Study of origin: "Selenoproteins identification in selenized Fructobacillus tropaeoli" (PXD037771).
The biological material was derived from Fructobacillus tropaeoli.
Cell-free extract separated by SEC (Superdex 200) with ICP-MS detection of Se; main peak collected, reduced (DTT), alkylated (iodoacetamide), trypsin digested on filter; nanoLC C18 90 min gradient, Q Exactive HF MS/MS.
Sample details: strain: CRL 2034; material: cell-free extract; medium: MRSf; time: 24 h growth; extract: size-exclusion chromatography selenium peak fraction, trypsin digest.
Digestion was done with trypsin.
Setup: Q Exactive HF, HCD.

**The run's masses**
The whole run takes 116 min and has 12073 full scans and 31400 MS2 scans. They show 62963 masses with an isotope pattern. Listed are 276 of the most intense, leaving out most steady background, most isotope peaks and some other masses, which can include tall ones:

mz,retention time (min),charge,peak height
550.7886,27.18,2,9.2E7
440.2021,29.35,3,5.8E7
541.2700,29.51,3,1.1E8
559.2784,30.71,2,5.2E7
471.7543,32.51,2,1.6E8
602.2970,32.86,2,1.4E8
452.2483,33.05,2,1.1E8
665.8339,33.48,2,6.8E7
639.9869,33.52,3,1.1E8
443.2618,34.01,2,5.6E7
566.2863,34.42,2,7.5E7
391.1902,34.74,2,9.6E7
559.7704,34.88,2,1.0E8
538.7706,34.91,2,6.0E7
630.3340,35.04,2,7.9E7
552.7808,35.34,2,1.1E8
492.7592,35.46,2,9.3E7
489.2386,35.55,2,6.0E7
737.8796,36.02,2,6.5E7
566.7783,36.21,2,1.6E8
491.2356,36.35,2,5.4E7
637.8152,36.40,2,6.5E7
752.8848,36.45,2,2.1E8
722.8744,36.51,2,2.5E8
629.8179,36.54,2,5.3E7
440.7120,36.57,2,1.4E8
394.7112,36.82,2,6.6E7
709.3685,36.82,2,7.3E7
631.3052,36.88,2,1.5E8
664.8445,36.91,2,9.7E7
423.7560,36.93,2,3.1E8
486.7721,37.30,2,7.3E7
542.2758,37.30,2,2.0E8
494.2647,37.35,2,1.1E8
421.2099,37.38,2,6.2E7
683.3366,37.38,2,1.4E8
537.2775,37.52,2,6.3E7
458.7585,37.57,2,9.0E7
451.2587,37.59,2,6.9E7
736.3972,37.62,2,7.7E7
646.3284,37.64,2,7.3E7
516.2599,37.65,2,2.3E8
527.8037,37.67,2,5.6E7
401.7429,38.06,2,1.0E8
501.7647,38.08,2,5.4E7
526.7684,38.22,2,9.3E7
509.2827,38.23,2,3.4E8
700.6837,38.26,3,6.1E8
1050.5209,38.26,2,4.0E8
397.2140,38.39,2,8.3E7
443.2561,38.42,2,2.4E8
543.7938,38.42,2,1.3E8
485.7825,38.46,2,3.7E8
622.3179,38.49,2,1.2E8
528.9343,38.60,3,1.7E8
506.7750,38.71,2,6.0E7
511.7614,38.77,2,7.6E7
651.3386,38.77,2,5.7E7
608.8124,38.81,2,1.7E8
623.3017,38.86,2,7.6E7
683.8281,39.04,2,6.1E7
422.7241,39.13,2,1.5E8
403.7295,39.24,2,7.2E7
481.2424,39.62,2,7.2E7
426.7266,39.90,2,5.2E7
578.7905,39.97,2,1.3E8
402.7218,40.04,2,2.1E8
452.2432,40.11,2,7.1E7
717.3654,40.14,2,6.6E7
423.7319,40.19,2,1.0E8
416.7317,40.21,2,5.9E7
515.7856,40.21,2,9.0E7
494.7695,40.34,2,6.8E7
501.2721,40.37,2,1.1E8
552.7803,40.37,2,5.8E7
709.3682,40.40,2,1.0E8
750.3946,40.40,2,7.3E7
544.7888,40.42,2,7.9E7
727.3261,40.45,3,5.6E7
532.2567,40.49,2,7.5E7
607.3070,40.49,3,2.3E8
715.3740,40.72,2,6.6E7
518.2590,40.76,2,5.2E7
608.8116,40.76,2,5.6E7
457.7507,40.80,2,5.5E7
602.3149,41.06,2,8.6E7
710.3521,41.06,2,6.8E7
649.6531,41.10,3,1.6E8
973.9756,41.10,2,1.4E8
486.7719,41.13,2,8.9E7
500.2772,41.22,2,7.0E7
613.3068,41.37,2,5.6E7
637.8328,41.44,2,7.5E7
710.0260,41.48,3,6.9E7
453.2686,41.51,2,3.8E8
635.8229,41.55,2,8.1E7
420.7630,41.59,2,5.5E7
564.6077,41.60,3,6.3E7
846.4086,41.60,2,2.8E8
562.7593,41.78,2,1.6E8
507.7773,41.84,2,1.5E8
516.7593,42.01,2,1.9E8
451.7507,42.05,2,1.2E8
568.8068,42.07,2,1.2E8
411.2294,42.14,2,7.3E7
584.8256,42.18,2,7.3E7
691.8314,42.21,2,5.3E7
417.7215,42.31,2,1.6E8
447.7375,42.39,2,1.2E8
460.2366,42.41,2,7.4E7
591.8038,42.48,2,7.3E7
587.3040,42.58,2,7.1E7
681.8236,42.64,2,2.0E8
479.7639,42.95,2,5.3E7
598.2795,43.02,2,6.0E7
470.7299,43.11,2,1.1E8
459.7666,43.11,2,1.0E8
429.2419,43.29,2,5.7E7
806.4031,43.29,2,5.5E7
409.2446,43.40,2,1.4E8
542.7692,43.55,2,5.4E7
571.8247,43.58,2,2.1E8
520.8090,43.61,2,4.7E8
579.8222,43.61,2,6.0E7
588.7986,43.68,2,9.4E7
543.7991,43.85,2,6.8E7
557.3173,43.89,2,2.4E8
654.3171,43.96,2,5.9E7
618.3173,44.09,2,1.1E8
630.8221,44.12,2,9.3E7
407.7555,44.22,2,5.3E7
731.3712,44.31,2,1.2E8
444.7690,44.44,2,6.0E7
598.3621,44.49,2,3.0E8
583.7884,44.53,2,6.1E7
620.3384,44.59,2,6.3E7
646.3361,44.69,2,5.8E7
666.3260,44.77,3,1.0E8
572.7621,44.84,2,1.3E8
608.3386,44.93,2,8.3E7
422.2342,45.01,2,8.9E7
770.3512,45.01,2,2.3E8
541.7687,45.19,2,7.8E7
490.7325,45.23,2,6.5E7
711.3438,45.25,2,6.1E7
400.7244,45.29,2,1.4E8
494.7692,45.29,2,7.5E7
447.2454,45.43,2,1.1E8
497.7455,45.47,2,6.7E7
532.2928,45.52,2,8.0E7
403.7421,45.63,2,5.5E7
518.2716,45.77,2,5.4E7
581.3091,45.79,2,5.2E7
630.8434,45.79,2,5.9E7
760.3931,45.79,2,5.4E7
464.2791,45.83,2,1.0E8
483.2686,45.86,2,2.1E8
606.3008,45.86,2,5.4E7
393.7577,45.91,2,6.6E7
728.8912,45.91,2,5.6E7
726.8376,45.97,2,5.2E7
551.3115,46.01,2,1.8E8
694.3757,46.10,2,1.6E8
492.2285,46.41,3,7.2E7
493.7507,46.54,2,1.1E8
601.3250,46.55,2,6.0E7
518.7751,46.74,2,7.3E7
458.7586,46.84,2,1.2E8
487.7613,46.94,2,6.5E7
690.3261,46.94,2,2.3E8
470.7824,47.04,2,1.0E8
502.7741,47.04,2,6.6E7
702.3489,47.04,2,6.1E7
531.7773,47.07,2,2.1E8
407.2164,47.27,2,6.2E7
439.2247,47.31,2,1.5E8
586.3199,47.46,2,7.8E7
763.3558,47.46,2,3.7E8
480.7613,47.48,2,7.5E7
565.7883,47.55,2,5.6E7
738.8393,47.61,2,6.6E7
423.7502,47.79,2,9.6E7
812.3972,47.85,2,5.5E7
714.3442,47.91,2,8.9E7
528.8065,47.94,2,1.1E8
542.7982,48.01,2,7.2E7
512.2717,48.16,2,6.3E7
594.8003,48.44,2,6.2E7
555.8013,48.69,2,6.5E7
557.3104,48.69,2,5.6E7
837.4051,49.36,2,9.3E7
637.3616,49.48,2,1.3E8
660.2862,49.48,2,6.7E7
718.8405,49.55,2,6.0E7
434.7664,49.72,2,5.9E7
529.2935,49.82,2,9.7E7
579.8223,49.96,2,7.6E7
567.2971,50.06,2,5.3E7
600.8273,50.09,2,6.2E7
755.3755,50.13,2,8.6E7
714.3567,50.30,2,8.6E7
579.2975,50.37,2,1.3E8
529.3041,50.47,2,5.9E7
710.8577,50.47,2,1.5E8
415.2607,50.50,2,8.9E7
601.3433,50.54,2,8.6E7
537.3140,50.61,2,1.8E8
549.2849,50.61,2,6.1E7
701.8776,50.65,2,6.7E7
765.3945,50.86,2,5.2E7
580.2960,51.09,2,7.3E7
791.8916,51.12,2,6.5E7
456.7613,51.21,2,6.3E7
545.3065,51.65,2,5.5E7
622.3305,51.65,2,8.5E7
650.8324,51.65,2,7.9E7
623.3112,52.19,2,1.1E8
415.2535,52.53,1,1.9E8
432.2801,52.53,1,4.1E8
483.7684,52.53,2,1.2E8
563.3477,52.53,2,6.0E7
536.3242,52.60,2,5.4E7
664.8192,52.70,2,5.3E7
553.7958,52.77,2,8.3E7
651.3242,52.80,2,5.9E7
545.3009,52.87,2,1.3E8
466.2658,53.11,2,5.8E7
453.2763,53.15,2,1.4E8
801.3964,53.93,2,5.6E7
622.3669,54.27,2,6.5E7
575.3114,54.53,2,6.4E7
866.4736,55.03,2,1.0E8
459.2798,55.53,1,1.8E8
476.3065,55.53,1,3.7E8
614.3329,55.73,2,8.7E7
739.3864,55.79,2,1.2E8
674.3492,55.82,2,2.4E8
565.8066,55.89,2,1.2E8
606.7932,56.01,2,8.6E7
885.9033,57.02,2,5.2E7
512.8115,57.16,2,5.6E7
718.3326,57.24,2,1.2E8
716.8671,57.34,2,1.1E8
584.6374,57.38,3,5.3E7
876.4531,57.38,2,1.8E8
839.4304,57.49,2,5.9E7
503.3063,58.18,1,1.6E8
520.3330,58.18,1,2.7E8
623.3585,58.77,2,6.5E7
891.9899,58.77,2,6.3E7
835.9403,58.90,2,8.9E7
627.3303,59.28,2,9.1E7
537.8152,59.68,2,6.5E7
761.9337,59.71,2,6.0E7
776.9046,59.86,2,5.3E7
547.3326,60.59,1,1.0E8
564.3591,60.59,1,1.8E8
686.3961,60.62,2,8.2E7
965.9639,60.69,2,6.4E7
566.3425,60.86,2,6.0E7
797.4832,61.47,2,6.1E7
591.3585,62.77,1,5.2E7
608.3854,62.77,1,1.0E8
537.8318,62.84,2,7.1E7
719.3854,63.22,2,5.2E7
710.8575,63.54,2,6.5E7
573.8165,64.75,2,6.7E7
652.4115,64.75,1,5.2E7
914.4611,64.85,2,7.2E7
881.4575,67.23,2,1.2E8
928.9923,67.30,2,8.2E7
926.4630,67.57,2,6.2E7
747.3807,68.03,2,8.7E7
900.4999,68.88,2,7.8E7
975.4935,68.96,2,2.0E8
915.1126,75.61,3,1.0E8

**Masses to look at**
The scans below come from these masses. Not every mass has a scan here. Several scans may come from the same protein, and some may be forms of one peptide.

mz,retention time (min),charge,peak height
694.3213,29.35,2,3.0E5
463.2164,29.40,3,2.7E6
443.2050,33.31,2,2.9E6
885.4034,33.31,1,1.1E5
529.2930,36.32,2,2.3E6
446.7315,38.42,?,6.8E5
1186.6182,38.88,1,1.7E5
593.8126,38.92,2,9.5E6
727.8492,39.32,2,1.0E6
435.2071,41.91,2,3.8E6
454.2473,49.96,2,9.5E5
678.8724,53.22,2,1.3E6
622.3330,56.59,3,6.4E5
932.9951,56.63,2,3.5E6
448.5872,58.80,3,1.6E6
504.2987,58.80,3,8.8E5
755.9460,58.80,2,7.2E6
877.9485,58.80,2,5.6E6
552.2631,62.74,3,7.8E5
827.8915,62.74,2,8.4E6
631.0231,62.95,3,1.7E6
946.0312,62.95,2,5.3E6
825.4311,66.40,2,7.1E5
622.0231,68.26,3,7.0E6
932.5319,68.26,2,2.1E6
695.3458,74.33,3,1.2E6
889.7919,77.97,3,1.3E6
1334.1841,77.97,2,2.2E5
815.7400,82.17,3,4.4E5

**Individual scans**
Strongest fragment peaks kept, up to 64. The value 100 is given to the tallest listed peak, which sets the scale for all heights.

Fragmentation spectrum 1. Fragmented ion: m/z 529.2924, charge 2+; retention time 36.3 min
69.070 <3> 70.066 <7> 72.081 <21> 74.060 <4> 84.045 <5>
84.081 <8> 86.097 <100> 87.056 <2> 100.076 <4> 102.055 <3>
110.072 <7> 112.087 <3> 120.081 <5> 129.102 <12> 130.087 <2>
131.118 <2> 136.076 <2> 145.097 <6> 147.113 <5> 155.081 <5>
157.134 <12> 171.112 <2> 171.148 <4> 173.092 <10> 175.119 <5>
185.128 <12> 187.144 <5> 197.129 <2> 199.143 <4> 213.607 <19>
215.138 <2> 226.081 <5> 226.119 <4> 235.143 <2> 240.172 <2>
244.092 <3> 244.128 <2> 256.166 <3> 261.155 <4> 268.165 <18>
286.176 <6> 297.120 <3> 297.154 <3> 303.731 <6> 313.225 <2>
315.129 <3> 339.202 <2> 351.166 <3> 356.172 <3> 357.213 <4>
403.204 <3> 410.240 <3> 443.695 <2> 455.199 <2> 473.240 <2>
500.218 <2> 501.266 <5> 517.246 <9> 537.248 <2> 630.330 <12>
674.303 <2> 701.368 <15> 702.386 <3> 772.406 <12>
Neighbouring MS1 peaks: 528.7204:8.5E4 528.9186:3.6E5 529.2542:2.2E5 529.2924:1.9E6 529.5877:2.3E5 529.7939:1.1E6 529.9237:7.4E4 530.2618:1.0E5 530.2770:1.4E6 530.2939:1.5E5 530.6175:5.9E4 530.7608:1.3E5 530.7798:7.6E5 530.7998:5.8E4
Candidates, best first:
  ATIAAINNNR [near certain]
Fragment assignments: y1 = 175.119, y3 = 403.204, y4 = 517.246, y5 = 630.330, y6 = 701.368, y7 = 772.406, b2 = 173.092, b3 = 286.176, b4 = 357.213, y4-NH3 = 500.218, b2-H2O = 155.081, b3-H2O = 268.165, b4-H2O = 339.202, b5-H2O = 410.240, a2 = 145.097, internal-IA-CO = 157.134, internal-IA = 185.128, internal-TI-CO = 187.144, internal-TI-H2O = 197.129, internal-TI = 215.138, internal-IAA = 256.166, T immonium = 74.060, L/I immonium = 86.097, N immonium = 87.056, R-NH3 immonium = 112.087

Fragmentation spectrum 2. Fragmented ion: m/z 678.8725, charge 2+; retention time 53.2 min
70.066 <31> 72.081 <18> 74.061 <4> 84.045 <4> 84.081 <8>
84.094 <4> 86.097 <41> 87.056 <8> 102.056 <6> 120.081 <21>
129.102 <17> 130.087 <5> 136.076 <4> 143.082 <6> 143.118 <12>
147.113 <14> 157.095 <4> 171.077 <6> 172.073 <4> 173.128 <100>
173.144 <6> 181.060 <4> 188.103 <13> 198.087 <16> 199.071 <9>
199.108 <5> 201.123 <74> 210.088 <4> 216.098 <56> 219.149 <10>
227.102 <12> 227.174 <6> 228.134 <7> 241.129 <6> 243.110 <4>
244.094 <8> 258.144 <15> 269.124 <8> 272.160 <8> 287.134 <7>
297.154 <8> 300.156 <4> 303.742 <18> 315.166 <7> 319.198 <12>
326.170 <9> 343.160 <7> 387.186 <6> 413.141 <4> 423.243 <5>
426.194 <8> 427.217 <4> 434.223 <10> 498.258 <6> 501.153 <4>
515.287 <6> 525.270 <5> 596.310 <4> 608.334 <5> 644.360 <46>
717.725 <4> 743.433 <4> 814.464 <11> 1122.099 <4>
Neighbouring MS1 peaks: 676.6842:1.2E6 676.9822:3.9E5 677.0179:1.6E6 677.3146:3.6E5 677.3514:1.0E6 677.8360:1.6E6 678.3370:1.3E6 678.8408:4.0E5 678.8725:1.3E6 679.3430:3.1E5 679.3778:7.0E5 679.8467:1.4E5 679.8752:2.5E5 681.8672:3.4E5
Candidates, best first:
  SLADGVAVPIDTAK [near certain]
Fragment assignments: y1 = 147.113, y3 = 319.198, y4 = 434.223, y6 = 644.360, y7 = 743.433, y8 = 814.464, b2 = 201.123, b3 = 272.160, b4 = 387.186, y1-H2O = 129.102, y1-NH3 = 130.087, b5-H2O = 426.194, b6-H2O = 525.270, a2 = 173.128, internal-GV = 157.095, internal-GVA = 228.134, internal-ADG = 244.094, internal-LAD = 300.156, internal-PID = 326.170, internal-ADGV = 343.160, internal-PIDT = 427.217, internal-PIDTA = 498.258, P immonium = 70.066, V immonium = 72.081, T immonium = 74.061, K-NH3 immonium = 84.081, L/I immonium = 86.097

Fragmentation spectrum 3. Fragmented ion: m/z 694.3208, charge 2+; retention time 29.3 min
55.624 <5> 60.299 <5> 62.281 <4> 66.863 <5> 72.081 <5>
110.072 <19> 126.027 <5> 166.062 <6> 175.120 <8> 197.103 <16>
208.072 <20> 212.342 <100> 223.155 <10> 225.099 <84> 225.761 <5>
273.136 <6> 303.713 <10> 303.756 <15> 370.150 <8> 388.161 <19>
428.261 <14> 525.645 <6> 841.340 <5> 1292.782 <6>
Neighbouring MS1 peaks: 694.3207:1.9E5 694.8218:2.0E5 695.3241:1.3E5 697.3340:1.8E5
Candidates, best first:
  SHYGNSQGEPGVR [very likely]
Fragment assignments: y1 = 175.120, y4 = 428.261, b2 = 225.099, b3 = 388.161, b3-H2O = 370.150, a2 = 197.103, V immonium = 72.081, H immonium = 110.072

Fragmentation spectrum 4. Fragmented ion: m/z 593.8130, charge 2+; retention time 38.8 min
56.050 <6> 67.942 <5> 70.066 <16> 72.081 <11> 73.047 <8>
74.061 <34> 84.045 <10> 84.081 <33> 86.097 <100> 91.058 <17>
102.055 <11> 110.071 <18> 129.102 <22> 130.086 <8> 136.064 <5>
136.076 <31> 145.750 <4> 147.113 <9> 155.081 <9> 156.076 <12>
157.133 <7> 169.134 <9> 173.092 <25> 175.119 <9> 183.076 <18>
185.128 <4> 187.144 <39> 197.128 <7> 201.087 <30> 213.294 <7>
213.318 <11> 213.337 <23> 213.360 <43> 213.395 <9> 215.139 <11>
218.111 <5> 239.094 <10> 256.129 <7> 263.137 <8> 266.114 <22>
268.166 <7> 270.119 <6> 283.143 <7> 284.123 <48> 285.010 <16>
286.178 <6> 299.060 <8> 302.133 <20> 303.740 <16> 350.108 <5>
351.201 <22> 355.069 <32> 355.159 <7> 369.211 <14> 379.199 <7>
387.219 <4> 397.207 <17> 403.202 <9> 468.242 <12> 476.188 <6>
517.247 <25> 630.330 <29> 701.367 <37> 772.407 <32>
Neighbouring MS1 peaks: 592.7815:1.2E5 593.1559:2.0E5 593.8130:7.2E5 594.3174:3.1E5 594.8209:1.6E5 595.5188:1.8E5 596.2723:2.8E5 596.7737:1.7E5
Against scan 1, the neutral mass is about 129.04 Da heavier. Shared peaks include that scan's y1, y3, y4, y5, y6 and y7. Moved by the same mass: that scan's b2 to 302.133 (b3 here).
Candidates, best first:
  EATIAAINNNR [near certain]
Fragment assignments: y1 = 175.119, y3 = 403.202, y4 = 517.247, y5 = 630.330, y6 = 701.367, y7 = 772.407, b2 = 201.087, b3 = 302.133, b2-H2O = 183.076, b3-H2O = 284.123, b4-H2O = 397.207, b5-H2O = 468.242, a1 = 102.055, a2 = 173.092, internal-ATI-H2O = 268.166, internal-ATI = 286.178, T immonium = 74.061, E-H2O immonium = 84.045, L/I immonium = 86.097

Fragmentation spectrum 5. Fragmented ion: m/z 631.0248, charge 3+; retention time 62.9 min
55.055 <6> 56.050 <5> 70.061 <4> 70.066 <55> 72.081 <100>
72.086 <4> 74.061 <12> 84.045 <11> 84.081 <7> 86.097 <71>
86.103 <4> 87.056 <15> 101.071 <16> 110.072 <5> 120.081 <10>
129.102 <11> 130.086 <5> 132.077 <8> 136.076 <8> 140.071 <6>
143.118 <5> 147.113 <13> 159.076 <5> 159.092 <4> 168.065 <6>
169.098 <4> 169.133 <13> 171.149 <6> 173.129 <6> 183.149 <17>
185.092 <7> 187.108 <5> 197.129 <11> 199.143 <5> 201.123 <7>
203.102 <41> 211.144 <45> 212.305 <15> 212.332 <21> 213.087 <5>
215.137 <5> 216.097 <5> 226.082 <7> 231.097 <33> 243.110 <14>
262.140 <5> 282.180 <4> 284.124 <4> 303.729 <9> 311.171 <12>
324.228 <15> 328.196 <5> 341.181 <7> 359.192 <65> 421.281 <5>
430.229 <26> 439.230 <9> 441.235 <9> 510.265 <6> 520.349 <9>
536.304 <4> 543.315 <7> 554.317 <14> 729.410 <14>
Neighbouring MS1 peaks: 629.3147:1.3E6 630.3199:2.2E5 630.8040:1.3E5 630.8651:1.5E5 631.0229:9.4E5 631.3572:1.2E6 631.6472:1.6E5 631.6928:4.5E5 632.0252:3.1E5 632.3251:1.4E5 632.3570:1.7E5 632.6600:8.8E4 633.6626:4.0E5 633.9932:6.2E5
Candidates, best first:
  TEPLLPVNQAVVSIAPDK [near certain]
Fragment assignments: y1 = 147.113, y1++ = 74.061, y2 = 262.140, y3 = 359.192, y4 = 430.229, y5 = 543.315, y7 = 729.410, b2 = 231.097, b4 = 441.235, b5 = 554.317, y1-H2O = 129.102, y1-NH3 = 130.086, y3-H2O = 341.181, b2-H2O = 213.087, b5-H2O = 536.304, a2 = 203.102, internal-AP = 169.098, internal-PV-CO = 169.133, internal-VV-CO = 171.149, internal-SI-CO = 173.129, internal-PL-CO = 183.149, internal-VS = 187.108, internal-PV = 197.129, internal-VV = 199.143, internal-SI = 201.123, internal-PL = 211.144, internal-NQ = 243.110, internal-IAP = 282.180, internal-APD = 284.124, internal-PVN = 311.171, internal-PLL = 324.228, internal-PLLP = 421.281, internal-PVNQ = 439.230, internal-PVNQA = 510.265, internal-PLLPV = 520.349, P immonium = 70.066, V immonium = 72.081, E-H2O immonium = 84.045, K-NH3 immonium = 84.081, L/I immonium = 86.097, N immonium = 87.056, Q immonium = 101.071

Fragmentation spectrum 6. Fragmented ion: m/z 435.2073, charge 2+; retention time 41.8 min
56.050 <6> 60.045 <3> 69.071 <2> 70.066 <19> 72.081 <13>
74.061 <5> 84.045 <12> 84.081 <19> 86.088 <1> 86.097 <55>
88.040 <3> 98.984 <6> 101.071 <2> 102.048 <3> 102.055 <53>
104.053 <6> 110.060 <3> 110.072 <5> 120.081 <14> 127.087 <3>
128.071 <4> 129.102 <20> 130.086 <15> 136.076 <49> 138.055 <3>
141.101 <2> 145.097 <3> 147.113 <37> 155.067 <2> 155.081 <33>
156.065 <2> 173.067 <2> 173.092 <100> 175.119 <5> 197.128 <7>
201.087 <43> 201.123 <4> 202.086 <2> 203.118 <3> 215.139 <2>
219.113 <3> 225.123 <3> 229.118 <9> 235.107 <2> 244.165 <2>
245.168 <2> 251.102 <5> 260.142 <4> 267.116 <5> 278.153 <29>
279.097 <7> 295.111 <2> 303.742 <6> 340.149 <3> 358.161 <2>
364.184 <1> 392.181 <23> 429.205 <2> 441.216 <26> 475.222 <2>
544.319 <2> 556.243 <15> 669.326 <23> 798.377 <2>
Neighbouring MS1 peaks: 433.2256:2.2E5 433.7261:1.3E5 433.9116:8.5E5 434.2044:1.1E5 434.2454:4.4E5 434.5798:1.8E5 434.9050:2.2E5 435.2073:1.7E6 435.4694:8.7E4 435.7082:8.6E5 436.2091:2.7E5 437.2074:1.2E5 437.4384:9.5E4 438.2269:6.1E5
Candidates, best first:
  AELDYMK [near certain]
Fragment assignments: y1 = 147.113, y2 = 278.153, y3 = 441.216, y4 = 556.243, y5 = 669.326, y6 = 798.377, b2 = 201.087, y1-H2O = 129.102, y1-NH3 = 130.086, y2-H2O = 260.142, a2 = 173.092, internal-LD-CO = 201.123, internal-LD = 229.118, internal-DY-CO = 251.102, internal-YM-CO = 267.116, internal-DY = 279.097, internal-YM = 295.111, internal-ELD-H2O = 340.149, internal-ELD = 358.161, internal-LDY = 392.181, E-H2O immonium = 84.045, K-NH3 immonium = 84.081, L/I immonium = 86.097, D immonium = 88.040, E immonium = 102.055, M immonium = 104.053, Y immonium = 136.076

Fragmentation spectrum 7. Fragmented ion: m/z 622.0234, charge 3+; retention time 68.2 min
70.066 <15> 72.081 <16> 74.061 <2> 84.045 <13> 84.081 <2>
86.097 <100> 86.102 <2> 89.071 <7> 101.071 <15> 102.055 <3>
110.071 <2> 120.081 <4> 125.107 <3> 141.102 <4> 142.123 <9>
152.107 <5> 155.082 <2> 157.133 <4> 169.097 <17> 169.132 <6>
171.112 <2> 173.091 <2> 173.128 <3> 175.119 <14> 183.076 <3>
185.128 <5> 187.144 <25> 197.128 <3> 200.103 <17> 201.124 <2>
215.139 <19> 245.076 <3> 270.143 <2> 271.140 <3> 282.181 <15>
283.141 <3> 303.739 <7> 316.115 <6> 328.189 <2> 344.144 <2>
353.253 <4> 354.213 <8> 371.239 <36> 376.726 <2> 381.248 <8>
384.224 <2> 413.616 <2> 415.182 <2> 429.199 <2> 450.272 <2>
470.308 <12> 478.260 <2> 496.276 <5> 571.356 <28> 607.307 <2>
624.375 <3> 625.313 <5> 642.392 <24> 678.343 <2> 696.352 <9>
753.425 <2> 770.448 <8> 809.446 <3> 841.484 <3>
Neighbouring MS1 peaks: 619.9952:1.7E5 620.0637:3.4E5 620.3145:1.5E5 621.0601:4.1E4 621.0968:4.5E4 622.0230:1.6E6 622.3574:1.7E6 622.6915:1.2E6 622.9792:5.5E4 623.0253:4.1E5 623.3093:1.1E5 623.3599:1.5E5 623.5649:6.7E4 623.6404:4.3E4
Candidates, best first:
  LTPALVDEALAQATVPVR [very likely]
Fragment assignments: y1 = 175.119, y3 = 371.239, y4 = 470.308, y5 = 571.356, y6 = 642.392, y7 = 770.448, y8 = 841.484, b2 = 215.139, y3-NH3 = 354.213, y7-NH3 = 753.425, y7-H2O++ = 376.726, b2-H2O = 197.128, a2 = 187.144, internal-PA-CO = 141.102, internal-AT-H2O = 155.082, internal-AL-CO = 157.133, internal-PA = 169.097, internal-AT = 173.091, internal-TV-CO = 173.128, internal-AL = 185.128, internal-AQ = 200.103, internal-TV = 201.124, internal-DE = 245.076, internal-TPA = 270.143, internal-AQA = 271.140, internal-PAL = 282.181, internal-DEA = 316.115, internal-LVD = 328.189, internal-VDE = 344.144, internal-PALV = 381.248, internal-ALAQ = 384.224, internal-VDEA = 415.182, internal-DEAL = 429.199, internal-PALVD = 496.276, P immonium = 70.066, V immonium = 72.081, T immonium = 74.061, E-H2O immonium = 84.045, L/I immonium = 86.097, Q immonium = 101.071, E immonium = 102.055

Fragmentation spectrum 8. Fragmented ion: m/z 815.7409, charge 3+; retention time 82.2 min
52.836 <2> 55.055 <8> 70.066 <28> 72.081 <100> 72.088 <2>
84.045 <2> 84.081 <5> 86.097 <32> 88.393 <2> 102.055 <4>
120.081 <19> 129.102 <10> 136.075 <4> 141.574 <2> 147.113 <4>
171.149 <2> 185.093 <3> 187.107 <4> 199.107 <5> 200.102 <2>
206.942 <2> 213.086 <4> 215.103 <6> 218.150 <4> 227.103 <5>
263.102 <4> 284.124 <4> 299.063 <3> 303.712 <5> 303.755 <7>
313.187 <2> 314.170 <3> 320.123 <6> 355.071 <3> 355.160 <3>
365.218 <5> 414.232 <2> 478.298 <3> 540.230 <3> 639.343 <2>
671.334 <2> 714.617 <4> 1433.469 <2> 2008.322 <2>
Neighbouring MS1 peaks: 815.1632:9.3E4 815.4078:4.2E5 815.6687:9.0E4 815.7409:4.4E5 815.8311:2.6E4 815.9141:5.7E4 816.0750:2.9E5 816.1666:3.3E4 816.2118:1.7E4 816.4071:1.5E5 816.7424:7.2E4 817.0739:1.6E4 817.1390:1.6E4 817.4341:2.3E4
Candidates, best first:
  QALEDLGFDVVDPEGAFYLFAK via the M+1 peak [very likely]
Fragment assignments: y1 = 147.113, y2 = 218.150, y3 = 365.218, y4 = 478.298, b2 = 200.102, b3 = 313.187, y1-H2O = 129.102, b5-NH3 = 540.230, internal-DP-CO = 185.093, internal-DV-CO = 187.107, internal-PE-CO = 199.107, internal-DP = 213.086, internal-DV = 215.103, internal-PE = 227.103, internal-FD = 263.102, internal-PEG = 284.124, internal-ALE = 314.170, internal-GFD = 320.123, internal-PEGA = 355.160, P immonium = 70.066, V immonium = 72.081, E-H2O immonium = 84.045, K-NH3 immonium = 84.081, L/I immonium = 86.097, E immonium = 102.055, F immonium = 120.081, Y immonium = 136.075

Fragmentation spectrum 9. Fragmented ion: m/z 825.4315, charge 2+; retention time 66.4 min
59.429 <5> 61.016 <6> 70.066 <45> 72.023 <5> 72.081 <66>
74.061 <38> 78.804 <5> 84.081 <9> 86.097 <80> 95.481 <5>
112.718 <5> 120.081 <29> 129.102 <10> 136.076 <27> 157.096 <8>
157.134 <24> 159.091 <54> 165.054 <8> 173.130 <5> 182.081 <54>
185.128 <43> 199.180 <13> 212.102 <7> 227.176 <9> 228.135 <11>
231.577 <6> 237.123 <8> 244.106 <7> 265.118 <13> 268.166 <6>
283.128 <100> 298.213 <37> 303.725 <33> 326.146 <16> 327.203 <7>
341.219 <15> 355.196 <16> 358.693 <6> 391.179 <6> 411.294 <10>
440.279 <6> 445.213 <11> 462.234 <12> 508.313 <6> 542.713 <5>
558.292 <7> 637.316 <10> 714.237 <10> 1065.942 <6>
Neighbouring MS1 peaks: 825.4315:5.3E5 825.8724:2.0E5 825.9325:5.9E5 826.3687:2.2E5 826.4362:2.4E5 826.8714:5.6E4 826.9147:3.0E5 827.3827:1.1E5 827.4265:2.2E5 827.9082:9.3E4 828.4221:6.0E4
Candidates, best first:
  AILLNYPNNPTGVTY [very likely]
Fragment assignments: y1 = 182.081, y2 = 283.128, y6 = 637.316, b2 = 185.128, b3 = 298.213, b4 = 411.294, y2-H2O = 265.118, b5-NH3 = 508.313, a2 = 157.134, internal-GV-CO = 129.102, internal-GV = 157.096, internal-IL-CO = 199.180, internal-PN = 212.102, internal-IL = 227.176, internal-LN = 228.135, internal-PNN = 326.146, internal-LLN = 341.219, internal-PTGV = 355.196, P immonium = 70.066, V immonium = 72.081, T immonium = 74.061, L/I immonium = 86.097, Y immonium = 136.076

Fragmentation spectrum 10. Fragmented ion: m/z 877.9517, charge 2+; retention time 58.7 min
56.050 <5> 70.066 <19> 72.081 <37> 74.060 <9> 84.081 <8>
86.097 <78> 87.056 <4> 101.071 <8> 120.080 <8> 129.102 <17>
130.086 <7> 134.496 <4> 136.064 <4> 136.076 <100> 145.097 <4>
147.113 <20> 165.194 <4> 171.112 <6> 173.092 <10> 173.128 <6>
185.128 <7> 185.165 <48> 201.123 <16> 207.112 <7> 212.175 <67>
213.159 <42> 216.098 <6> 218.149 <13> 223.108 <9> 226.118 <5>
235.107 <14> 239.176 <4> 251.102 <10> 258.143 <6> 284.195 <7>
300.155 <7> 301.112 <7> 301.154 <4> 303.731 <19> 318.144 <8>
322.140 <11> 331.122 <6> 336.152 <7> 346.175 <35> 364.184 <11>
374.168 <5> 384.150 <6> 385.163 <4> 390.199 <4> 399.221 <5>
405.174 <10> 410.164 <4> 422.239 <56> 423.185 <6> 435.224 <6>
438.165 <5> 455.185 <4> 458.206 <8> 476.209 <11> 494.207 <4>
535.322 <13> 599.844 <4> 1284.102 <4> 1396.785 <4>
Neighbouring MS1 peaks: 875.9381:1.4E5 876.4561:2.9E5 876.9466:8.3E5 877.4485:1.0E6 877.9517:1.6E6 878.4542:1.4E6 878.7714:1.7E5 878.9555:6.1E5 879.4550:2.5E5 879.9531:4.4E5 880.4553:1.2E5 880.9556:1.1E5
Candidates, best first:
  ISYATAQDQLEIGFAK [very likely]
Fragment assignments: y1 = 147.113, y2 = 218.149, y4 = 422.239, y5 = 535.322, b2 = 201.123, b3 = 364.184, b4 = 435.224, y1-H2O = 129.102, y1-NH3 = 130.086, b3-H2O = 346.175, a2 = 173.128, internal-AT-CO = 145.097, internal-IG = 171.112, internal-AT = 173.092, internal-YA-CO = 207.112, internal-SY-CO = 223.108, internal-YA = 235.107, internal-SY = 251.102, internal-EIG = 300.155, internal-YAT-H2O = 318.144, internal-SYA = 322.140, internal-YAT = 336.152, internal-SYAT = 423.185, T immonium = 74.060, K-NH3 immonium = 84.081, L/I immonium = 86.097, Q immonium = 101.071, F immonium = 120.080, Y immonium = 136.076

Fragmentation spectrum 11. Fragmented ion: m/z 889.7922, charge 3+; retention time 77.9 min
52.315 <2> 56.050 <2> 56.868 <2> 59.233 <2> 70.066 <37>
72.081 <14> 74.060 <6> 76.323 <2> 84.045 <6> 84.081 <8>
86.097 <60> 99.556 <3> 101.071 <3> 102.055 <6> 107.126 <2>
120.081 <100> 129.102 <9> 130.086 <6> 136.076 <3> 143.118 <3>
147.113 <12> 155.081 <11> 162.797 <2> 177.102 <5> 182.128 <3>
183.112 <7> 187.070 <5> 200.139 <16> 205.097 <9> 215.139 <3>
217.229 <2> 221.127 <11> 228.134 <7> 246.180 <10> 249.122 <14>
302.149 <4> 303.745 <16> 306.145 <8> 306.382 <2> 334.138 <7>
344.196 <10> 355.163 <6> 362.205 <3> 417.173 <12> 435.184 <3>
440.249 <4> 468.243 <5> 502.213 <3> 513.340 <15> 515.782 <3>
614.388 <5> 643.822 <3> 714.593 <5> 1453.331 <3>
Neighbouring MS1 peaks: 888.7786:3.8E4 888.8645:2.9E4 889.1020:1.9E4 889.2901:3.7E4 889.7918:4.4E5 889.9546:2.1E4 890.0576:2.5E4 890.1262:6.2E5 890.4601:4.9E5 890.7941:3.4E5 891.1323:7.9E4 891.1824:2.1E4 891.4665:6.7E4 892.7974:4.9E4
Candidates, best first:
  QVSGIEDLTFLTFGEPGFDTPAVVK [very likely]
Fragment assignments: y1 = 147.113, y1++ = 74.060, y2 = 246.180, y5 = 513.340, y6 = 614.388, y10++ = 515.782, b2 = 228.134, y1-H2O = 129.102, y1-NH3 = 130.086, b4-NH3 = 355.163, b5-NH3 = 468.243, a1 = 101.071, a2 = 200.139, internal-PG = 155.081, internal-FG-CO = 177.102, internal-GE = 187.070, internal-FG = 205.097, internal-LT = 215.139, internal-TF-CO = 221.127, internal-TF = 249.122, internal-PGF = 302.149, internal-TFG = 306.145, internal-FGE = 334.138, internal-LTF-H2O = 344.196, internal-LTF = 362.205, internal-TFGE = 435.184, P immonium = 70.066, V immonium = 72.081, E-H2O immonium = 84.045, K-NH3 immonium = 84.081, L/I immonium = 86.097, E immonium = 102.055, F immonium = 120.081

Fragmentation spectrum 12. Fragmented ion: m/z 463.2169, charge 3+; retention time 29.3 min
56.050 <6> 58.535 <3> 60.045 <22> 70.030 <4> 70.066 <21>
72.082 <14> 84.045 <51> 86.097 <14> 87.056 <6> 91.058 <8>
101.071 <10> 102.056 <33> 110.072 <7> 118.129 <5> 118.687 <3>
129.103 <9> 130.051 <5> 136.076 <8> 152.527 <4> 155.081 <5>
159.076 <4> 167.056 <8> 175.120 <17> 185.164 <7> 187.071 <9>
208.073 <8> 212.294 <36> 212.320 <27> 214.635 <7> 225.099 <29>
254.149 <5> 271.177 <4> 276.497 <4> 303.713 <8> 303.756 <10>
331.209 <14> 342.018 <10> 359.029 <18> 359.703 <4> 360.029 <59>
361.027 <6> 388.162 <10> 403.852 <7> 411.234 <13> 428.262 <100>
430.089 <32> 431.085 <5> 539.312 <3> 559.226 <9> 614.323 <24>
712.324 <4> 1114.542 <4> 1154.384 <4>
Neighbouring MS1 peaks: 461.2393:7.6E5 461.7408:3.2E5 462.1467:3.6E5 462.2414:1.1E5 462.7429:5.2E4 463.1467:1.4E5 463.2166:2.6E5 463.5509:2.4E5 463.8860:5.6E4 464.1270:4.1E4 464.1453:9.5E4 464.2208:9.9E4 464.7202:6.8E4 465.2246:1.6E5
The same neutral mass as scan 3, at another charge and at about the same time. Recurring here: that scan's b2, b3, y1 and y4.
Candidates, best first:
  SHYGNSQGEPGVR [near certain]
Fragment assignments: y1 = 175.120, y3 = 331.209, y4 = 428.262, y4++ = 214.635, y6 = 614.323, b2 = 225.099, b3 = 388.162, b5 = 559.226, y4-NH3 = 411.234, a1 = 60.045, internal-PGV = 254.149, P immonium = 70.066, V immonium = 72.082, E-H2O immonium = 84.045, N immonium = 87.056, Q immonium = 101.071, E immonium = 102.056, H immonium = 110.072, Y immonium = 136.076

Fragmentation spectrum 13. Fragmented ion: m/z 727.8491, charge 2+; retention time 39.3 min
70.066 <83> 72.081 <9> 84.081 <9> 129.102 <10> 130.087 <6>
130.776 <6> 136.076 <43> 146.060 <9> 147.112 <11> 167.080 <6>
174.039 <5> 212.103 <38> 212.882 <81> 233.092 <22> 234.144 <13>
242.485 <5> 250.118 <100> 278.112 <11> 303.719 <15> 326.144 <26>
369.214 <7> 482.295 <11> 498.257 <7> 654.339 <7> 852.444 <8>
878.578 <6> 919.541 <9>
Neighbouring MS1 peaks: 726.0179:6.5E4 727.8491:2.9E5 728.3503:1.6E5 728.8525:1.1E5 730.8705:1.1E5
Candidates, best first:
  NYPNNPTGVTYSK [very likely]
Fragment assignments: y1 = 147.112, y2 = 234.144, y4 = 498.257, y6 = 654.339, y8 = 852.444, b2 = 278.112, y1-H2O = 129.102, y1-NH3 = 130.087, a2 = 250.118, internal-PN = 212.103, internal-PNN = 326.144, P immonium = 70.066, V immonium = 72.081, K-NH3 immonium = 84.081, Y immonium = 136.076

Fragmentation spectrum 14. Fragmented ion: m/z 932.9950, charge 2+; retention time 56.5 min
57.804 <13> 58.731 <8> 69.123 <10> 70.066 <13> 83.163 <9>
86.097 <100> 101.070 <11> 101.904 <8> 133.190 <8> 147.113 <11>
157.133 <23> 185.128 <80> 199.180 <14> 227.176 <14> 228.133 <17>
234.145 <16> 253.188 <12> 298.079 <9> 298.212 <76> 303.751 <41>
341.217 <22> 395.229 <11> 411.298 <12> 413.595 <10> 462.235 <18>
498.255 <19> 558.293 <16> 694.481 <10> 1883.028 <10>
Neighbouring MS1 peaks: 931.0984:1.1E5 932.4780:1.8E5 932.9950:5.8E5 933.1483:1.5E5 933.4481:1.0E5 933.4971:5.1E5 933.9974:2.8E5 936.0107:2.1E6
Relative to scan 9, this peptide measures about 215.13 Da heavier. The peaks in common include scan 9's b2, b3 and b4. Shifted by that mass: scan 9's y2 to 498.255 (y4 here).
Candidates, best first:
  AILLNYPNNPTGVTYSK [very likely]
Fragment assignments: y1 = 147.113, y2 = 234.145, y4 = 498.255, b2 = 185.128, b3 = 298.212, b4 = 411.298, a2 = 157.133, internal-IL-CO = 199.180, internal-IL = 227.176, internal-LN = 228.133, internal-LLN = 341.217, P immonium = 70.066, L/I immonium = 86.097

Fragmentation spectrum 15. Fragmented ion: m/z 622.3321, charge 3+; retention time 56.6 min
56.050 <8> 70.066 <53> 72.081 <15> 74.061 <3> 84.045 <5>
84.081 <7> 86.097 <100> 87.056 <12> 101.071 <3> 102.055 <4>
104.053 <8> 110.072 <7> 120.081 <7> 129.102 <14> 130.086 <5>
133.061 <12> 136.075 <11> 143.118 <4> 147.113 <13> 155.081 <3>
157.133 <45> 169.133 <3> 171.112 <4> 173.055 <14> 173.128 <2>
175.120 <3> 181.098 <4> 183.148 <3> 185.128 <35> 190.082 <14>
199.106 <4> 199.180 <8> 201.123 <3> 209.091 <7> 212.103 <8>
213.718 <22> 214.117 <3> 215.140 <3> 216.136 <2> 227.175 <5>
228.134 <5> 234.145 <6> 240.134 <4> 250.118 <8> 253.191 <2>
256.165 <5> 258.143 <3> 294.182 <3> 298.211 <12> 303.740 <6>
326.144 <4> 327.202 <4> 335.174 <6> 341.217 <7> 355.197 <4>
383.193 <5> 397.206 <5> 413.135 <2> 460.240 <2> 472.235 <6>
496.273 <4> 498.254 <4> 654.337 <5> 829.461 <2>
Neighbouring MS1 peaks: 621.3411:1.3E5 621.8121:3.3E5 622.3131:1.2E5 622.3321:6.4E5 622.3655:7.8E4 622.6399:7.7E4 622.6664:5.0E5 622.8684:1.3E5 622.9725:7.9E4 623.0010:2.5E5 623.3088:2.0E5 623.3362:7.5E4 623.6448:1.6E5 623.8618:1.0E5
Same neutral mass as scan 14, at another charge and at about the same time. Shared peaks include scan 14's b2, b3, y1, y2 and y4.
Candidates, best first:
  AILLNYPNNPTGVTYSK [very likely]
Fragment assignments: y1 = 147.113, y1++ = 74.061, y2 = 234.145, y3 = 397.206, y3++ = 199.106, y4 = 498.254, y6 = 654.337, b2 = 185.128, b3 = 298.211, y1-H2O = 129.102, y1-NH3 = 130.086, y2-H2O = 216.136, a2 = 157.133, internal-VT-CO = 173.128, internal-IL-CO = 199.180, internal-VT = 201.123, internal-PN = 212.103, internal-IL = 227.175, internal-LN = 228.134, internal-TGV-H2O = 240.134, internal-TGV = 258.143, internal-PNN = 326.144, internal-LLN = 341.217, internal-PTGV = 355.197, P immonium = 70.066, V immonium = 72.081, K-NH3 immonium = 84.081, L/I immonium = 86.097, N immonium = 87.056, Y immonium = 136.075

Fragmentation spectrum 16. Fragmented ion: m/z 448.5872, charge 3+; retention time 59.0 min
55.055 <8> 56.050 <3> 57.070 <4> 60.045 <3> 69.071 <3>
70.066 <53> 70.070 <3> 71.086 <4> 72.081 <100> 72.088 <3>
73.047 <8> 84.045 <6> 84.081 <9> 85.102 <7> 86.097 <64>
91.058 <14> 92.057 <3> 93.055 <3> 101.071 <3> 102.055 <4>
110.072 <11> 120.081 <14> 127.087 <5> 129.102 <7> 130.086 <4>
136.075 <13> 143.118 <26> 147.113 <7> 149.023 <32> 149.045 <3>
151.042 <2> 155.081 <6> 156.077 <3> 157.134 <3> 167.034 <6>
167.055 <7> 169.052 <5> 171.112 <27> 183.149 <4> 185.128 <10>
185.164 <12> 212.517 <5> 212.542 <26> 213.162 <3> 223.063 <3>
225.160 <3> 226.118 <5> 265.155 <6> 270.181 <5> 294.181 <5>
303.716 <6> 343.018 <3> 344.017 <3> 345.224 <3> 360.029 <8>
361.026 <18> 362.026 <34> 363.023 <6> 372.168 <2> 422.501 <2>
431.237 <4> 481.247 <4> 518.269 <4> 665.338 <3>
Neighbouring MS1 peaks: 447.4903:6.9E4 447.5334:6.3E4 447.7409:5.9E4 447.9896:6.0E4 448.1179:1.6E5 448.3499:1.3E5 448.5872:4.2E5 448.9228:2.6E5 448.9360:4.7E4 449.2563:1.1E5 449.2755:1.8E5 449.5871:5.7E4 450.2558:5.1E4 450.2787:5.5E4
Candidates, best first:
  VAVIPGAAFSHFK [near certain]
Fragment assignments: y1 = 147.113, y2 = 294.181, y3 = 431.237, y4 = 518.269, y5 = 665.338, y9++ = 481.247, b2 = 171.112, b3 = 270.181, y1-H2O = 129.102, y1-NH3 = 130.086, a2 = 143.118, internal-PG-CO = 127.087, internal-PG = 155.081, internal-PGA = 226.118, internal-FSH = 372.168, S immonium = 60.045, P immonium = 70.066, V immonium = 72.081, K-NH3 immonium = 84.081, L/I immonium = 86.097, H immonium = 110.072, F immonium = 120.081

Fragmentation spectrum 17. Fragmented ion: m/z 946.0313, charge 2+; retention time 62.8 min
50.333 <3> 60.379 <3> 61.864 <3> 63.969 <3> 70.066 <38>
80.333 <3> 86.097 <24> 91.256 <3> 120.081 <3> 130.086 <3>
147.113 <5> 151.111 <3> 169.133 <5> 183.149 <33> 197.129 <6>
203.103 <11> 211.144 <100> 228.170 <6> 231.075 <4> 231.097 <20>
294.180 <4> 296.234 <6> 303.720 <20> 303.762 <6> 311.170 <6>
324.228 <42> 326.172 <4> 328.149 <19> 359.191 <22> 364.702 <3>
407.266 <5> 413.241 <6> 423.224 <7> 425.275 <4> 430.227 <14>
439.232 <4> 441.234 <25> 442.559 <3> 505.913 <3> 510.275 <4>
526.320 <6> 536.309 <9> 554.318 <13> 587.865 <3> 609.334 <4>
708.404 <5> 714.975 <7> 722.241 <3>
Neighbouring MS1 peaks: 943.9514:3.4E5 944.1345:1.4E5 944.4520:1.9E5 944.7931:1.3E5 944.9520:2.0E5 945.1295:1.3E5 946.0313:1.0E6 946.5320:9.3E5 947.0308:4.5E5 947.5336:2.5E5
Same neutral mass as scan 5, at another charge and at about the same time. Recurring here: that scan's b2, b4, b5, y1, y3 and y4.
Candidates, best first:
  TEPLLPVNQAVVSIAPDK [very likely]
Fragment assignments: y1 = 147.113, y3 = 359.191, y4 = 430.227, b2 = 231.097, b3 = 328.149, b4 = 441.234, b5 = 554.318, y1-NH3 = 130.086, b4-H2O = 423.224, b5-H2O = 536.309, a2 = 203.103, a4 = 413.241, a5 = 526.320, internal-PVN = 311.170, internal-PLL = 324.228, internal-PVNQ = 439.232, internal-PVNQAV = 609.334, P immonium = 70.066, L/I immonium = 86.097

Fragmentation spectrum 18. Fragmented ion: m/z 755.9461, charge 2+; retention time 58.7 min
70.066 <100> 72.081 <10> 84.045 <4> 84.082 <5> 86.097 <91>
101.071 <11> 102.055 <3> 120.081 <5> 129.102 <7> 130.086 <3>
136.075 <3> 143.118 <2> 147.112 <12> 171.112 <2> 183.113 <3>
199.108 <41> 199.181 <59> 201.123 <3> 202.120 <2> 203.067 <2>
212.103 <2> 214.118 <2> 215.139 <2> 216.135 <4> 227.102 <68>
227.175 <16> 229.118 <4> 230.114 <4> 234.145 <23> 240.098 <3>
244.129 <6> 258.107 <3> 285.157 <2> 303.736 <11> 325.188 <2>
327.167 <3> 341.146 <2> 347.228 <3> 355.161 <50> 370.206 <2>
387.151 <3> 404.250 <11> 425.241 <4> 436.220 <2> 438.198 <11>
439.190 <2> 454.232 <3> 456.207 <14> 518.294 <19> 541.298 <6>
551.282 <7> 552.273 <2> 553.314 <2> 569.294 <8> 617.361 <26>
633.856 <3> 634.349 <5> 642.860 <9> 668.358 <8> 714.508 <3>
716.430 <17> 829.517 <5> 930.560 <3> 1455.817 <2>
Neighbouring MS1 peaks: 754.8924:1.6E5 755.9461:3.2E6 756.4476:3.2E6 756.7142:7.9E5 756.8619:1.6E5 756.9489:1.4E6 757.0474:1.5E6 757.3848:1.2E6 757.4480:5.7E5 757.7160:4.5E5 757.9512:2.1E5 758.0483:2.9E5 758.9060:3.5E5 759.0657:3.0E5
Candidates, best first:
  LLPEQTLVVNGLSK [near certain]
Fragment assignments: y1 = 147.112, y2 = 234.145, y3 = 347.228, y4 = 404.250, y5 = 518.294, y6 = 617.361, y7 = 716.430, y8 = 829.517, y9 = 930.560, y12++ = 642.860, b2 = 227.175, y1-H2O = 129.102, y1-NH3 = 130.086, y2-H2O = 216.135, y12-H2O++ = 633.856, y12-NH3++ = 634.349, a2 = 199.181, internal-GL-CO = 143.118, internal-GL = 171.112, internal-LS-H2O = 183.113, internal-PE-CO = 199.108, internal-LS = 201.123, internal-QT-CO = 202.120, internal-QT-H2O = 212.103, internal-VN = 214.118, internal-TL = 215.139, internal-PE = 227.102, internal-QT = 230.114, internal-EQ-H2O = 240.098, internal-EQ = 258.107, internal-NGL = 285.157, internal-PEQ = 355.161, internal-VVNG = 370.206, internal-PEQT = 456.207, internal-PEQTL = 569.294, internal-PEQTLV = 668.358, P immonium = 70.066, V immonium = 72.081, E-H2O immonium = 84.045, K-NH3 immonium = 84.082, L/I immonium = 86.097, Q immonium = 101.071, E immonium = 102.055

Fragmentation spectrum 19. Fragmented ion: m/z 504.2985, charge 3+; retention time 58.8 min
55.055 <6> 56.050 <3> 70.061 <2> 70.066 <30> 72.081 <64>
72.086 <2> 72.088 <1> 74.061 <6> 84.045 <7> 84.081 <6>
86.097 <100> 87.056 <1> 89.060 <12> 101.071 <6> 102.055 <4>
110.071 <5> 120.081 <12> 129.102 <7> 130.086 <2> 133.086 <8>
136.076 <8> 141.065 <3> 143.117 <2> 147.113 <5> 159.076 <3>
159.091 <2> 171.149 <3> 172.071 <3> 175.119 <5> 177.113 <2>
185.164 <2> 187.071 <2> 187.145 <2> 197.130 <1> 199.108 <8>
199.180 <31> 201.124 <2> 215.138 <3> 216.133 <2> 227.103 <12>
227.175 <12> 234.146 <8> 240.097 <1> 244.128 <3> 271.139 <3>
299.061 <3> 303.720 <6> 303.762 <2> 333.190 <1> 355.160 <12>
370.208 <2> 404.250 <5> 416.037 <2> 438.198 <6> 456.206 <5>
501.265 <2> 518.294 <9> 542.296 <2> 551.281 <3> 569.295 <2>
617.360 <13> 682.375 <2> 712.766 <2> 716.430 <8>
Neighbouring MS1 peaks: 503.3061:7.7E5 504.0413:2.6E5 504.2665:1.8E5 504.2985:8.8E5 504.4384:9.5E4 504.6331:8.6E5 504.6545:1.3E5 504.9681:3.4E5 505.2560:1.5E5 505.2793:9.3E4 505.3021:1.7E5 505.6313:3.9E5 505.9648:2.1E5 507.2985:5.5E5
The same neutral mass as scan 18, in a different charge state and at about the same time. Shared peaks include scan 18's b2, y1, y2, y4, y5, y6 and y7.
Candidates, best first:
  LLPEQTLVVNGLSK [near certain]
Fragment assignments: y1 = 147.113, y1++ = 74.061, y2 = 234.146, y4 = 404.250, y5 = 518.294, y6 = 617.360, y7 = 716.430, b2 = 227.175, b6 = 682.375, y1-H2O = 129.102, y1-NH3 = 130.086, y2-H2O = 216.133, y5-NH3 = 501.265, a2 = 199.180, internal-NG = 172.071, internal-TL-CO = 187.145, internal-TL-H2O = 197.130, internal-PE-CO = 199.108, internal-LS = 201.124, internal-TL = 215.138, internal-PE = 227.103, internal-VNG = 271.139, internal-PEQ = 355.160, internal-VVNG = 370.208, internal-PEQT = 456.206, internal-PEQTL = 569.295, P immonium = 70.066, V immonium = 72.081, E-H2O immonium = 84.045, K-NH3 immonium = 84.081, L/I immonium = 86.097, N immonium = 87.056, Q immonium = 101.071, E immonium = 102.055

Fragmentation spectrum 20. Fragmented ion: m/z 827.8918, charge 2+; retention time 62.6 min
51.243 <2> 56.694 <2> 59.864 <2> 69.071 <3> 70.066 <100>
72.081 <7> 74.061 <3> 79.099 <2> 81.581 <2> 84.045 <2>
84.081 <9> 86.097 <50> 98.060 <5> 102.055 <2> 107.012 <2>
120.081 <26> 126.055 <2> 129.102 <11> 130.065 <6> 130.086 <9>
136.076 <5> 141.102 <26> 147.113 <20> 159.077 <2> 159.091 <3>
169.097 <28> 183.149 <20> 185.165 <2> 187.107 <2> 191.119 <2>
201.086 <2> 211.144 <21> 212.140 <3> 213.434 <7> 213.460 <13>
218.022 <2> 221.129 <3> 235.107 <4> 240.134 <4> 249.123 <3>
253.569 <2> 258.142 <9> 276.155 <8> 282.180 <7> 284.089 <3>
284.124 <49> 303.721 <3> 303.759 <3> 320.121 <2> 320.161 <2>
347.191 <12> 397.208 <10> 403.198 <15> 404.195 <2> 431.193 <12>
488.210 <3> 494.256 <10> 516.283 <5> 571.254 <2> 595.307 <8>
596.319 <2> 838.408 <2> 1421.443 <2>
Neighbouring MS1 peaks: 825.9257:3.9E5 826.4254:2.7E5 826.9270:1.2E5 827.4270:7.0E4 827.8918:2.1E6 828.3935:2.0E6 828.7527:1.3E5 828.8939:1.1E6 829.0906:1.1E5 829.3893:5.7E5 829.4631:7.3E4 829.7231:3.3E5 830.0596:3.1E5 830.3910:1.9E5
Candidates, best first:
  IPADFGTDGWTFAEK [near certain]
Fragment assignments: y1 = 147.113, y2 = 276.155, y3 = 347.191, y4 = 494.256, y5 = 595.307, y7 = 838.408, b2 = 211.144, b3 = 282.180, b4 = 397.208, y1-H2O = 129.102, y1-NH3 = 130.086, y2-H2O = 258.142, a2 = 183.149, internal-PA-CO = 141.102, internal-GT = 159.077, internal-PA = 169.097, internal-AE = 201.086, internal-TF-CO = 221.129, internal-TF = 249.123, internal-PAD = 284.124, internal-DFG = 320.121, internal-TFA = 320.161, internal-PADF = 431.193, internal-PADFG = 488.210, P immonium = 70.066, T immonium = 74.061, E-H2O immonium = 84.045, K-NH3 immonium = 84.081, L/I immonium = 86.097, E immonium = 102.055, F immonium = 120.081, W immonium = 159.091

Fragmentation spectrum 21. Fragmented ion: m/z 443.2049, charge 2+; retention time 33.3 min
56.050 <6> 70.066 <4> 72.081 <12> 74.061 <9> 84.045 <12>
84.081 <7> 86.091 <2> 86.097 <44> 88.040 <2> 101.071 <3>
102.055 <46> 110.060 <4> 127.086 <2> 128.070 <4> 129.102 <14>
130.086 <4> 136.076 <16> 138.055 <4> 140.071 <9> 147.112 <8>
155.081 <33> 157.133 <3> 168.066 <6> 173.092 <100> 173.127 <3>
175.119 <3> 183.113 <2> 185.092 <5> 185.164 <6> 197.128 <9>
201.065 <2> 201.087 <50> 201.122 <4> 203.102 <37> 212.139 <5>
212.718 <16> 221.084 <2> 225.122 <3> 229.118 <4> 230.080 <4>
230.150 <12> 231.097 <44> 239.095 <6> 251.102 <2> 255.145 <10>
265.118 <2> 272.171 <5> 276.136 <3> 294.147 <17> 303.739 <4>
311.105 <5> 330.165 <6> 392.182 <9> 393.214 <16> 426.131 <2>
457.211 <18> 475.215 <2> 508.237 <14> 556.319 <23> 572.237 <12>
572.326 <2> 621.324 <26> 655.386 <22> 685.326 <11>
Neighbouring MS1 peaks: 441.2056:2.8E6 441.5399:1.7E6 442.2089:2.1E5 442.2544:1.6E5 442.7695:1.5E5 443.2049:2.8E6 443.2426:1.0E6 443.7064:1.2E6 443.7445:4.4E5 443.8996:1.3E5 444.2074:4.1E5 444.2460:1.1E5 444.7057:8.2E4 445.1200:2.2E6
Relative to scan 6, the neutral mass is about 16.00 Da heavier. Shared peaks include scan 6's b2 and y1. Shifted by that mass: that scan's y2 to 294.147, y3 to 457.211, y4 to 572.237, y5 to 685.326.
Candidates, best first:
  AELDYM(ox)K [near certain]
Fragment assignments: y1 = 147.112, y2 = 294.147, y3 = 457.211, y4 = 572.237, y5 = 685.326, b2 = 201.087, y1-H2O = 129.102, y1-NH3 = 130.086, y2-CH4SO = 230.150, y2-H2O = 276.136, y3-CH4SO = 393.214, y4-CH4SO = 508.237, y5-CH4SO = 621.324, a2 = 173.092, internal-LDY = 392.182, internal-DYM(ox) = 426.131, E-H2O immonium = 84.045, K-NH3 immonium = 84.081, L/I immonium = 86.097, D immonium = 88.040, E immonium = 102.055, Y immonium = 136.076

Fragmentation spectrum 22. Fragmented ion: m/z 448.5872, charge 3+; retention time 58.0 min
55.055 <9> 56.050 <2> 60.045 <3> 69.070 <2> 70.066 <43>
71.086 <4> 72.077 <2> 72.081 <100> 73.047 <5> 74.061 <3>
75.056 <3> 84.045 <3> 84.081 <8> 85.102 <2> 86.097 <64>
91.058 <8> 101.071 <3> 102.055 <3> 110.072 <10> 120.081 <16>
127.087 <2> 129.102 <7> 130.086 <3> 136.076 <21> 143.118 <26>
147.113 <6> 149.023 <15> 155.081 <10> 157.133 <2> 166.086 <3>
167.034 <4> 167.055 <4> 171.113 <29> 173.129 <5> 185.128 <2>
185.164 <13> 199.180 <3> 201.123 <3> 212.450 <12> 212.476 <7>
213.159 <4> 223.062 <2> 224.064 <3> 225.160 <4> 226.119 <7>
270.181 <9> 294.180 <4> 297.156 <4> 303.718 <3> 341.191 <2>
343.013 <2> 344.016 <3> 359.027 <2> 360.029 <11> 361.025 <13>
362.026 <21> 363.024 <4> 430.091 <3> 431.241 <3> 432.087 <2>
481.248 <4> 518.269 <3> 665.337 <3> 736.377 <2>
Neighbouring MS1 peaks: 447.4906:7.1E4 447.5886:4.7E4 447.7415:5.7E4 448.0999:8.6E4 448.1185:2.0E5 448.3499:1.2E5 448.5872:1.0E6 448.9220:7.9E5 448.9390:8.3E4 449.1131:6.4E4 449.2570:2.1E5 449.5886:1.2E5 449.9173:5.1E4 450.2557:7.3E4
Same precursor as scan 16. Shared peaks include scan 16's b2, b3, y1, y2, y3, y4, y5 and y9++.
Candidates, best first:
  VAVIPGAAFSHFK [near certain]
Fragment assignments: y1 = 147.113, y1++ = 74.061, y2 = 294.180, y3 = 431.241, y4 = 518.269, y5 = 665.337, y6 = 736.377, y9++ = 481.248, b2 = 171.113, b3 = 270.181, y1-H2O = 129.102, y1-NH3 = 130.086, a2 = 143.118, internal-PG-CO = 127.087, internal-PG = 155.081, internal-VI-CO = 185.164, internal-VI = 213.159, internal-PGA = 226.119, internal-PGAA = 297.156, S immonium = 60.045, P immonium = 70.066, V immonium = 72.081, K-NH3 immonium = 84.081, L/I immonium = 86.097, H immonium = 110.072, F immonium = 120.081

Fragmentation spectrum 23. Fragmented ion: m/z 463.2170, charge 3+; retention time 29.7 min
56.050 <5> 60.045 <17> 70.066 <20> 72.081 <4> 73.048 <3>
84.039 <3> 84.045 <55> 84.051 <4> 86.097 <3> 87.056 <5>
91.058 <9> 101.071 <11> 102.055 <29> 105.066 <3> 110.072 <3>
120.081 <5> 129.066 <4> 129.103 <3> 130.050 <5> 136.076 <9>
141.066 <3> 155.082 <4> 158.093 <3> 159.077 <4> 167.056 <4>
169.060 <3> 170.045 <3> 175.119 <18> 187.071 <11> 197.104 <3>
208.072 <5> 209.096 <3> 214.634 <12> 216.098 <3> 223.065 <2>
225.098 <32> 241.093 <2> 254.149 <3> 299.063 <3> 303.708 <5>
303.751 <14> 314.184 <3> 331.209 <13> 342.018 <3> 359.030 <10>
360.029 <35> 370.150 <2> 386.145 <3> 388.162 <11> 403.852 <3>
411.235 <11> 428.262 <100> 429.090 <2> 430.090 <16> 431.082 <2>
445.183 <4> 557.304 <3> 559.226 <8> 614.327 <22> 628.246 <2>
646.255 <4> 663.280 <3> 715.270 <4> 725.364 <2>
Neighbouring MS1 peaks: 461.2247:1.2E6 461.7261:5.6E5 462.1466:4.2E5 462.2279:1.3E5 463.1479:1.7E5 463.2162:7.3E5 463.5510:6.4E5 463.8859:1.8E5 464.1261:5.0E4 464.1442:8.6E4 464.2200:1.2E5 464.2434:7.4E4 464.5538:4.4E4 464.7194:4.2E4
The same precursor as scan 12 and at about the same time. Recurring here: scan 12's b2, b3, b5, y1, y3, y4, y4++ and y6.
Candidates, best first:
  SHYGNSQGEPGVR [near certain]
Fragment assignments: y1 = 175.119, y3 = 331.209, y4 = 428.262, y4++ = 214.634, y5 = 557.304, y6 = 614.327, b2 = 225.098, b3 = 388.162, b4 = 445.183, b5 = 559.226, b6 = 646.255, y1-NH3 = 158.093, y3-NH3 = 314.184, y4-NH3 = 411.235, y7-NH3 = 725.364, b3-H2O = 370.150, b6-H2O = 628.246, a1 = 60.045, a2 = 197.104, internal-PG = 155.082, internal-GE-CO = 159.077, internal-GE-H2O = 169.060, internal-GE = 187.071, internal-SQ = 216.098, internal-PGV = 254.149, P immonium = 70.066, V immonium = 72.081, E-H2O immonium = 84.045, N immonium = 87.056, Q immonium = 101.071, E immonium = 102.055, H immonium = 110.072, Y immonium = 136.076

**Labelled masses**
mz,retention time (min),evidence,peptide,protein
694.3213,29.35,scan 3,SHYGNSQGEPGVR,Aminotransferase (A0ABN9YIY4)
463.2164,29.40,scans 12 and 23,SHYGNSQGEPGVR,Aminotransferase (A0ABN9YIY4)
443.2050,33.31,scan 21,AELDYM(ox)K,Aminotransferase (A0ABN9YIY4)
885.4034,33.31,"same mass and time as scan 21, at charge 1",AELDYM(ox)K,Aminotransferase (A0ABN9YIY4)
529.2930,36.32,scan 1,ATIAAINNNR,Aminotransferase (A0ABN9YIY4)
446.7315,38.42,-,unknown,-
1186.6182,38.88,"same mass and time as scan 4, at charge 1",EATIAAINNNR,Aminotransferase (A0ABN9YIY4)
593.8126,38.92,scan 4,EATIAAINNNR,Aminotransferase (A0ABN9YIY4)
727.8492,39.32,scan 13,NYPNNPTGVTYSK,Aminotransferase (A0ABN9YIY4)
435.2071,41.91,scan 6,AELDYMK,Aminotransferase (A0ABN9YIY4)
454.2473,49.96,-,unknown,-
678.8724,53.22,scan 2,SLADGVAVPIDTAK,Aminotransferase (A0ABN9YIY4)
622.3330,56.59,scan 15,AILLNYPNNPTGVTYSK,Aminotransferase (A0ABN9YIY4)
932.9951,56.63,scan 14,AILLNYPNNPTGVTYSK,Aminotransferase (A0ABN9YIY4)
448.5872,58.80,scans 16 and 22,VAVIPGAAFSHFK,Aminotransferase (A0ABN9YIY4)
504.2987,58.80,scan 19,LLPEQTLVVNGLSK,Aminotransferase (A0ABN9YIY4)
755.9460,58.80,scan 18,LLPEQTLVVNGLSK,Aminotransferase (A0ABN9YIY4)
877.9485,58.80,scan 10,ISYATAQDQLEIGFAK,Aminotransferase (A0ABN9YIY4)
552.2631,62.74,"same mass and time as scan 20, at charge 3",IPADFGTDGWTFAEK,Aminotransferase (A0ABN9YIY4)
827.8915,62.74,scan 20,IPADFGTDGWTFAEK,Aminotransferase (A0ABN9YIY4)
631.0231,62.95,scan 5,TEPLLPVNQAVVSIAPDK,Aminotransferase (A0ABN9YIY4)
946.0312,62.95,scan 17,TEPLLPVNQAVVSIAPDK,Aminotransferase (A0ABN9YIY4)
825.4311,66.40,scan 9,AILLNYPNNPTGVTY,Aminotransferase (A0ABN9YIY4)
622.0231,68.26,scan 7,LTPALVDEALAQATVPVR,Aminotransferase (A0ABN9YIY4)
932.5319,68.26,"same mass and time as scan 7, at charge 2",LTPALVDEALAQATVPVR,Aminotransferase (A0ABN9YIY4)
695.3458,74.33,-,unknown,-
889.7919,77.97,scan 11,QVSGIEDLTFLTFGEPGFDTPAVVK,Aminotransferase (A0ABN9YIY4)
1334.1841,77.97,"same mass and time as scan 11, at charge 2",QVSGIEDLTFLTFGEPGFDTPAVVK,Aminotransferase (A0ABN9YIY4)
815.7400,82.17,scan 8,QALEDLGFDVVDPEGAFYLFAK via the M+1 peak,Aminotransferase (A0ABN9YIY4)

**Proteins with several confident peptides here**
- Scans 1, 2, 3, 4, 5, 6, 7, 8, 9, 10, 11, 12, 13, 14, 15, 16, 17, 18, 19, 20, 21, 22 and 23: 16 peptides of Aminotransferase (R53137_KAKDMLNK_00131, A0ABN9YIY4). These scans cover residues 2-19, 26-74, 134-147, 152-186, 224-237, 287-293, 305-341, 348-360 and 368-383 of its 395 residues.